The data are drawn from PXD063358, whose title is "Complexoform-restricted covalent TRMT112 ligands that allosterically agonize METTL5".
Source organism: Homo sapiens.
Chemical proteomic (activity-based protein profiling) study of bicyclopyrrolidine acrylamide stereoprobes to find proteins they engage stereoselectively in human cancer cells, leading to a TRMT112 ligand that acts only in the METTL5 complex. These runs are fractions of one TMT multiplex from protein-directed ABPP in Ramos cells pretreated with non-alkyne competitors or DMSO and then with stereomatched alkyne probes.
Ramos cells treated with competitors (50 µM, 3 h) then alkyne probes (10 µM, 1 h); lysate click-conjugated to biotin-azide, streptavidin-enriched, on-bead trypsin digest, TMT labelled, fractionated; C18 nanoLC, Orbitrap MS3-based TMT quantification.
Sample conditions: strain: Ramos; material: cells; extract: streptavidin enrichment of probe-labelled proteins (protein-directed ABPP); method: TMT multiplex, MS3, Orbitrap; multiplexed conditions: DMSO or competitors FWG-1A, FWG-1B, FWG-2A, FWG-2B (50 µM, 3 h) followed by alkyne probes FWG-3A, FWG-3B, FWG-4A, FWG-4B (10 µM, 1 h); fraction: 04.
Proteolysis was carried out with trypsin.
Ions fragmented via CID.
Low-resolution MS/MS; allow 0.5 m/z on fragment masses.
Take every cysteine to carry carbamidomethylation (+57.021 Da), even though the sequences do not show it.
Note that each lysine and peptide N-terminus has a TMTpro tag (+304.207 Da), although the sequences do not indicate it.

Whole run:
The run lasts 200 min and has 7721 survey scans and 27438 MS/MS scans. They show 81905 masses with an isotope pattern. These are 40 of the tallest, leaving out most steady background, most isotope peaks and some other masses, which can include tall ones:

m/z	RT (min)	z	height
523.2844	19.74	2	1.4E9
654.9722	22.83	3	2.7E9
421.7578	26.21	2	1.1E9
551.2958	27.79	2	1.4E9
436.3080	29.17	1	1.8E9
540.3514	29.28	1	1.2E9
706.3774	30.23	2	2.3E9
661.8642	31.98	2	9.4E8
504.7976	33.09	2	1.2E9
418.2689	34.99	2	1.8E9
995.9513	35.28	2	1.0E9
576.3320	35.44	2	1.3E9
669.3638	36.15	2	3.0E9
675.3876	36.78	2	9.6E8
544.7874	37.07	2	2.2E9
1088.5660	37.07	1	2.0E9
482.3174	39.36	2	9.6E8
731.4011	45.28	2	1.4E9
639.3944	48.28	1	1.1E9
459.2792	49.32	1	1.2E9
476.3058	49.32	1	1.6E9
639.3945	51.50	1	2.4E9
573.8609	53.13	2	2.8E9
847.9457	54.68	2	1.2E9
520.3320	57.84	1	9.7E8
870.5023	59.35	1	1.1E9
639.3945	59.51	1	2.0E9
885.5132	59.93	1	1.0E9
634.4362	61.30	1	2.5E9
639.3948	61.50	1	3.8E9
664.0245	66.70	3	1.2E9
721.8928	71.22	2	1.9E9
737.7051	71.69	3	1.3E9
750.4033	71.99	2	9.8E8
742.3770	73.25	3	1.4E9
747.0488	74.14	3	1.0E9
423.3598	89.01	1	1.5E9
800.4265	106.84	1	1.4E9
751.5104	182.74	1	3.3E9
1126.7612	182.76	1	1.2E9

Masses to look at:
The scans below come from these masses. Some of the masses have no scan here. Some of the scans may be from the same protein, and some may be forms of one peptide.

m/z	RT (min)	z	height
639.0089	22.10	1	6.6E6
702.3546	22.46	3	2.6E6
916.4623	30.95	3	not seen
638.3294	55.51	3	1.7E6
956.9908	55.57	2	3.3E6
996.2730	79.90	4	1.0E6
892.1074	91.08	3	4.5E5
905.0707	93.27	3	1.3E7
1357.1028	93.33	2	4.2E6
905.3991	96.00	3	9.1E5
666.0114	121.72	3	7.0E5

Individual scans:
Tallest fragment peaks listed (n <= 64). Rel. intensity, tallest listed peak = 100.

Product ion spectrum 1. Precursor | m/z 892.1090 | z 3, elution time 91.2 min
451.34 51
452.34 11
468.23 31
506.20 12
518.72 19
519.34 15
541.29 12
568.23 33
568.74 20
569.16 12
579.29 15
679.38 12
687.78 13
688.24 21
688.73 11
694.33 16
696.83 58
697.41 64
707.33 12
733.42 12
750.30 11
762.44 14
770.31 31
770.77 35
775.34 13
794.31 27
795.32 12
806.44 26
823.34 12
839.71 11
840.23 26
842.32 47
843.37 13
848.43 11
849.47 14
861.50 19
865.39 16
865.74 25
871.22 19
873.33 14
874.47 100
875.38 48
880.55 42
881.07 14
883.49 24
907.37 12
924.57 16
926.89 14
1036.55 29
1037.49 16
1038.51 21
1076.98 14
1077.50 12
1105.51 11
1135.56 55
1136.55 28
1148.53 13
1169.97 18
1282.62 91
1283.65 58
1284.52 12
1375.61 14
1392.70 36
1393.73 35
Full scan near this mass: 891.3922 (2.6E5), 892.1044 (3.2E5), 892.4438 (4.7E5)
Peak labels: 451.34 (y(1)), 579.29 (y(2)), 694.33 (y(3)), 823.34 (y(4)), 924.57 (y(5)), 1038.51 (y(6)), 1392.70 (y(10)), 696.83 (y(10)²⁺), 770.77 (y(11)²⁺), 679.38 (b(3)), 794.31 (b(4)), 907.37 (b(5)), 1036.55 (b(6)), 1135.56 (b(7)), 1282.62 (b(8)), 926.89 (b(14)²⁺), 806.44 (y(4)-NH3), 452.34 (y(1) isotope), 795.32 (b(4) isotope), 1037.49 (b(6) isotope), 1136.55 (b(7) isotope), 1283.65 (b(8) isotope), 1393.73 (y(10) isotope)
Match: DCVDIEVFPAGENTEDQK
Match probability: 0.99

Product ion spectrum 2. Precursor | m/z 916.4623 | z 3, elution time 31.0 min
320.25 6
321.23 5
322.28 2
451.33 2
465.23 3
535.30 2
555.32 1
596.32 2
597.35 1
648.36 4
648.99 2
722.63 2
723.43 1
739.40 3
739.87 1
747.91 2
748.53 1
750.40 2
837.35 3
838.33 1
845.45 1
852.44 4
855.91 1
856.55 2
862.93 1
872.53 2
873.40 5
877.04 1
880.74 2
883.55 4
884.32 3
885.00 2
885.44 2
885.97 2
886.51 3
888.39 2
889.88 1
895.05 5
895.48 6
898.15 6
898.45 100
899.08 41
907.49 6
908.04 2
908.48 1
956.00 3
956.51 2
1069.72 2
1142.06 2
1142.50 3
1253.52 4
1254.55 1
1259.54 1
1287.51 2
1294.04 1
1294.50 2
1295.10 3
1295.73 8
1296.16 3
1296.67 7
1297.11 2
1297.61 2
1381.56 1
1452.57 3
Peak labels: 451.33 (y(1)), 883.55 (y(2)), 1295.73 (y(6)), 648.36 (y(6)²⁺), 956.00 (y(12)²⁺), 465.23 (b(1)), 837.35 (b(4)), 1253.52 (b(8)), 1381.56 (b(9)), 1452.57 (b(10)), 838.33 (b(4) isotope), 1254.55 (b(8) isotope)
Match: CPCDAETDQAPEGEKK
Match probability: 0.90

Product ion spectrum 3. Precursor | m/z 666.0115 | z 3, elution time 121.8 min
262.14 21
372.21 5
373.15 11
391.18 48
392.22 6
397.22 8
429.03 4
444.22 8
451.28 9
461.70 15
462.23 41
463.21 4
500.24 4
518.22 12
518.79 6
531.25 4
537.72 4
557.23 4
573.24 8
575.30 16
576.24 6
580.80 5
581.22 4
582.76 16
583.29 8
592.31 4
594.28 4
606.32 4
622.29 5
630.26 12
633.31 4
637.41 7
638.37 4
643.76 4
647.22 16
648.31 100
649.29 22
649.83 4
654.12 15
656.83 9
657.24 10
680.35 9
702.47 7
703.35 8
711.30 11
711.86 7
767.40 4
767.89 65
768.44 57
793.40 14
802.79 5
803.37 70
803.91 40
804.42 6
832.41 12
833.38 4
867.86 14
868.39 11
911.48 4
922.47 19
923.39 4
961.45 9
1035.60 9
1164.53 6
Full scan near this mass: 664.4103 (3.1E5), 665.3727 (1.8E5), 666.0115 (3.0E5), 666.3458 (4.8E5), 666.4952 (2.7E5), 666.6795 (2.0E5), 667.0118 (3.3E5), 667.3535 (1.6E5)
Peak labels: 262.14 (y(2)), 391.18 (y(3)), 462.23 (y(4)), 575.30 (y(5)), 703.35 (y(6)), 832.41 (y(7)), 961.45 (y(8)), 537.72 (y(9)²⁺), 680.35 (b(3)), 793.40 (b(4)), 397.22 (b(4)²⁺), 922.47 (b(5)), 461.70 (b(5)²⁺), 1035.60 (b(6)), 1164.53 (b(7)), 582.76 (b(7)²⁺), 647.22 (b(8)²⁺), 711.30 (b(9)²⁺), 767.89 (b(10)²⁺), 803.37 (b(11)²⁺), 867.86 (b(12)²⁺), 911.48 (b(13)²⁺), 373.15 (y(3)-H2O), 444.22 (y(4)-H2O), 557.23 (y(5)-H2O), 649.83 (y(11)-H2O²⁺), 702.47 (b(9)-H2O²⁺), 463.21 (y(4) isotope), 576.24 (y(5) isotope), 833.38 (y(7) isotope), 923.39 (b(5) isotope)
Match: DM(ox)LLELEEQLAESR
Match probability: 0.99

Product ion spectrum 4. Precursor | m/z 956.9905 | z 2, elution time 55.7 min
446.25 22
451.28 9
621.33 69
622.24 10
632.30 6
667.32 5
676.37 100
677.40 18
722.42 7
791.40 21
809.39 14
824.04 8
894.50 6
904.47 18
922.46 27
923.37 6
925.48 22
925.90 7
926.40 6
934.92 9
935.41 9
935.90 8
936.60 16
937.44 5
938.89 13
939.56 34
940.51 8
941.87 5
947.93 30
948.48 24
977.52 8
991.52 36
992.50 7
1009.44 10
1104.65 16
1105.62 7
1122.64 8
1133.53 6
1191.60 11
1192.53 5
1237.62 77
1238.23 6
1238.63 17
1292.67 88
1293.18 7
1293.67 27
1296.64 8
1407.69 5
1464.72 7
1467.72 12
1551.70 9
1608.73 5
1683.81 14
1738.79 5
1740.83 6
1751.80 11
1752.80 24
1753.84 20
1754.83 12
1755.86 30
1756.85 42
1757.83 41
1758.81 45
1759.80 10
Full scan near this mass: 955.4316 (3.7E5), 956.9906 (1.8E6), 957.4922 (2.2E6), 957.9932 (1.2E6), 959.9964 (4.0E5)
Peak labels: 446.25 (y(4)), 676.37 (y(6)), 991.52 (y(9)), 1104.65 (y(10)), 1191.60 (y(11)), 1292.67 (y(12)), 1407.69 (y(13)), 1464.72 (y(14)), 1551.70 (y(15)), 621.33 (b(4)), 722.42 (b(5)), 809.39 (b(6)), 922.46 (b(7)), 1009.44 (b(8)), 1122.64 (b(9)), 1237.62 (b(10)), 1467.72 (b(12)), 1738.79 (b(15)), 1608.73 (b(14)-NH3), 894.50 (a(7)), 791.40 (y(7) or b(6)-H2O), 904.47 (y(8) or b(7)-H2O), 947.93 (parent-H2O²⁺), 622.24 (b(4) isotope), 677.40 (y(6) isotope), 923.37 (b(7) isotope), 1192.53 (y(11) isotope)
Match: GSGDTSISIDTEASIR
Match probability: 0.99

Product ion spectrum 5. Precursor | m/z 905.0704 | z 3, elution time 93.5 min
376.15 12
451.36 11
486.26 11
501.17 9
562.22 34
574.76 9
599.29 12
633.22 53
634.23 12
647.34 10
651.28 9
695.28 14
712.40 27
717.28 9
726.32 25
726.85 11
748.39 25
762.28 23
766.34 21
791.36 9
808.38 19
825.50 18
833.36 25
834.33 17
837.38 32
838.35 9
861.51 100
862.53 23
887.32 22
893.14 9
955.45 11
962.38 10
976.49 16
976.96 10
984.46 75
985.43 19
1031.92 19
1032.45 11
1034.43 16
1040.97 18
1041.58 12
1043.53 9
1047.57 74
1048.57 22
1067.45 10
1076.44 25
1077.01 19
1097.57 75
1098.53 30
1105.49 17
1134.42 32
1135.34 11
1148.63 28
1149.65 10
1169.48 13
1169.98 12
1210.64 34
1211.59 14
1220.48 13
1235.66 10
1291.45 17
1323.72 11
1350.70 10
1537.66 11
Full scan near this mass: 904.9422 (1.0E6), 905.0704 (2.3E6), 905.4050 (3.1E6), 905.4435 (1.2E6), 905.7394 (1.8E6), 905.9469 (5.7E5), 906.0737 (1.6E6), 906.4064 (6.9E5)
Peak labels: 376.15 (y(4)), 562.22 (y(6)), 633.22 (y(7)), 762.28 (y(8)), 833.36 (y(9)), 962.38 (y(10)), 1134.42 (y(12)), 647.34 (b(3)), 748.39 (b(4)), 861.51 (b(5)), 1047.57 (b(6)), 1148.63 (b(7)), 1235.66 (b(8)), 1350.70 (b(9)), 976.49 (b(15)²⁺), 1040.97 (b(16)²⁺), 1076.44 (b(17)²⁺), 1105.49 (b(18)²⁺), 1169.48 (b(19)²⁺), 1067.45 (b(17)-H2O²⁺), 634.23 (y(7) isotope), 834.33 (y(9) isotope), 862.53 (b(5) isotope), 1048.57 (b(6) isotope), 1135.34 (y(12) isotope), 1149.65 (b(7) isotope)
Match: DNLTLWTSDTQGDEAEAGEGGEN
Match probability: 0.99

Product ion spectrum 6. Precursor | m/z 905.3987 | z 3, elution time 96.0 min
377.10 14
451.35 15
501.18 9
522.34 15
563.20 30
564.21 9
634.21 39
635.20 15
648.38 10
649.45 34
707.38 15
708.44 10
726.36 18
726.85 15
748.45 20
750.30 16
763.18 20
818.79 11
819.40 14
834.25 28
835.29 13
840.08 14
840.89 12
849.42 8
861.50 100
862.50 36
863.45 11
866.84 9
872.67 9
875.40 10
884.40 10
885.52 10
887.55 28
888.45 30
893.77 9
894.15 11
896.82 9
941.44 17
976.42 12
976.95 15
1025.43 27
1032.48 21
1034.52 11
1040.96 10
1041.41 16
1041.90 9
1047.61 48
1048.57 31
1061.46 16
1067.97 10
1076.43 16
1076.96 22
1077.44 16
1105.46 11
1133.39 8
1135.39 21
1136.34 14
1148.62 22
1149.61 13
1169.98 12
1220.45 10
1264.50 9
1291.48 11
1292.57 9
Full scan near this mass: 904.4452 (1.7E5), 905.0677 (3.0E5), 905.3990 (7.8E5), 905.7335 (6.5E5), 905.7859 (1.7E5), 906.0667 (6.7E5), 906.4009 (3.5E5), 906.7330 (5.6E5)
Relative to scan 5, the neutral mass is about 0.98 Da heavier. Recurring here: scan 5's b(4), b(5), b(6), b(7), b(15)²⁺, b(16)²⁺ and b(18)²⁺.
Peak labels: 377.10 (y(4)), 563.20 (y(6)), 634.21 (y(7)), 763.18 (y(8)), 834.25 (y(9)), 1135.39 (y(12)), 748.45 (b(4)), 861.50 (b(5)), 1047.61 (b(6)), 1148.62 (b(7)), 819.40 (b(12)²⁺), 941.44 (b(14)²⁺), 976.95 (b(15)²⁺), 1040.96 (b(16)²⁺), 1076.96 (b(17)²⁺), 1105.46 (b(18)²⁺), 1169.98 (b(19)²⁺), 564.21 (y(6) isotope), 635.20 (y(7) isotope), 835.29 (y(9) isotope), 862.50 (b(5) isotope), 1048.57 (b(6) isotope), 1136.34 (y(12) isotope), 1149.61 (b(7) isotope)
Match: DNLTLWTSDTQGDEAEAGEGGEN(deam)
Match probability: 0.60

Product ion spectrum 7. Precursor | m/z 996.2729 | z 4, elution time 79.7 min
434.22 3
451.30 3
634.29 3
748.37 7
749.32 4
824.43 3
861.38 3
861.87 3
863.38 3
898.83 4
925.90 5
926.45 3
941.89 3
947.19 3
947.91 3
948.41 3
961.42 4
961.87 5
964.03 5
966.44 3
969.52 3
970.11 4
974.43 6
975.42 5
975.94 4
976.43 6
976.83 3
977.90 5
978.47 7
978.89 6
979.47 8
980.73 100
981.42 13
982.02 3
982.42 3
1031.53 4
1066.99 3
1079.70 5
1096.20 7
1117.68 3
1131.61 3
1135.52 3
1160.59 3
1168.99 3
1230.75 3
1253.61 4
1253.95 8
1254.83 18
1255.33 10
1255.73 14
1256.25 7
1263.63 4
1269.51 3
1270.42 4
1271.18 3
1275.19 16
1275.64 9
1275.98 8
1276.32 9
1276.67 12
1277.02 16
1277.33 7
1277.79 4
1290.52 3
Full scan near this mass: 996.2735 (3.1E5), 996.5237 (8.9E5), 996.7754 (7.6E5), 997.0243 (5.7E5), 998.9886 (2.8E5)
Peak labels: 451.30 (y(1)), 434.22 (b(1)), 634.29 (b(3)), 748.37 (b(4)), 974.43 (b(6)), 1031.53 (b(7)), 1160.59 (b(8)), 749.32 (b(4) isotope)
Match: EAENPEGEEKEAATLEVERPLPM(ox)EVEK
Match probability: 0.90

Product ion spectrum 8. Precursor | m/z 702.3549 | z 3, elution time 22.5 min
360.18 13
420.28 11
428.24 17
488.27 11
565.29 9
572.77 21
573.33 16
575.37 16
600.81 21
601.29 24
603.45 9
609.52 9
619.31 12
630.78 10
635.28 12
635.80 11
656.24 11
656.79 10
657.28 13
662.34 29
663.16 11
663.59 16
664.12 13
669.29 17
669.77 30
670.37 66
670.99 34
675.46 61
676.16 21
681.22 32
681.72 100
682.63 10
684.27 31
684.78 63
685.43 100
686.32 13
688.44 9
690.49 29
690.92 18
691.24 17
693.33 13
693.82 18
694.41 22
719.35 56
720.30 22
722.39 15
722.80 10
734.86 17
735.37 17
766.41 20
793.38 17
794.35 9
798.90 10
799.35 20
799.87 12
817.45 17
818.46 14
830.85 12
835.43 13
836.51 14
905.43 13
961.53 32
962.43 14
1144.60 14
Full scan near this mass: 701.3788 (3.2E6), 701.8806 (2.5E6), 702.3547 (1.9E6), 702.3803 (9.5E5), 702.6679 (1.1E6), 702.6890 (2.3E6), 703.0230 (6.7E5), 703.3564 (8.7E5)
Peak labels: 360.18 (y(4)), 488.27 (y(5)), 575.37 (y(6)), 662.34 (y(7)), 719.35 (y(8)), 905.43 (y(10)), 1144.60 (y(13)), 572.77 (y(13)²⁺), 656.79 (y(15)²⁺), 619.31 (b(4)), 793.38 (b(6)), 961.53 (b(8)), 565.29 (b(10)²⁺), 600.81 (b(11)²⁺), 693.82 (b(13)²⁺), 722.39 (b(14)²⁺), 688.44 (b(5)-H2O), 684.78 (b(13)-H2O²⁺), 663.16 (y(7) isotope), 720.30 (y(8) isotope), 794.35 (b(6) isotope), 962.43 (b(8) isotope)
Match: GDAASSPAPAASVGSSQGGAR
Match probability: 0.99

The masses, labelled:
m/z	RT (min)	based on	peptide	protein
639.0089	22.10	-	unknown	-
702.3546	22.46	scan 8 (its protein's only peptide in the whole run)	GDAASSPAPAASVGSSQGGAR	CHTF18 (rests on one peptide)
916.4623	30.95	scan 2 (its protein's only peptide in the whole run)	CPCDAETDQAPEGEKK	ZDHHC6 (rests on one peptide)
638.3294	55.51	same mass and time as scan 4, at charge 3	GSGDTSISIDTEASIR	LRRFIP1
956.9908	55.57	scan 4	GSGDTSISIDTEASIR	LRRFIP1
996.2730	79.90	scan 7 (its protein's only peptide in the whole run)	EAENPEGEEKEAATLEVERPLPM(ox)EVEK	HDGF (rests on one peptide)
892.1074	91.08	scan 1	DCVDIEVFPAGENTEDQK	LRRFIP1
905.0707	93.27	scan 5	DNLTLWTSDTQGDEAEAGEGGEN	YWHAZ
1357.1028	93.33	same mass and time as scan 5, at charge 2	DNLTLWTSDTQGDEAEAGEGGEN	YWHAZ
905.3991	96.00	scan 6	DNLTLWTSDTQGDEAEAGEGGEN(deam) (uncertain)	YWHAZ, if the peptide is right
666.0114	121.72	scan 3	DM(ox)LLELEEQLAESR	LRRFIP1

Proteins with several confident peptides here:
- Scans 1, 3 and 4: 3 peptides of Leucine-rich repeat flightless-interacting protein 1 (LRRFIP1, Q32MZ4). These scans cover residues 119-134, 197-210 and 333-350 of its 808 residues.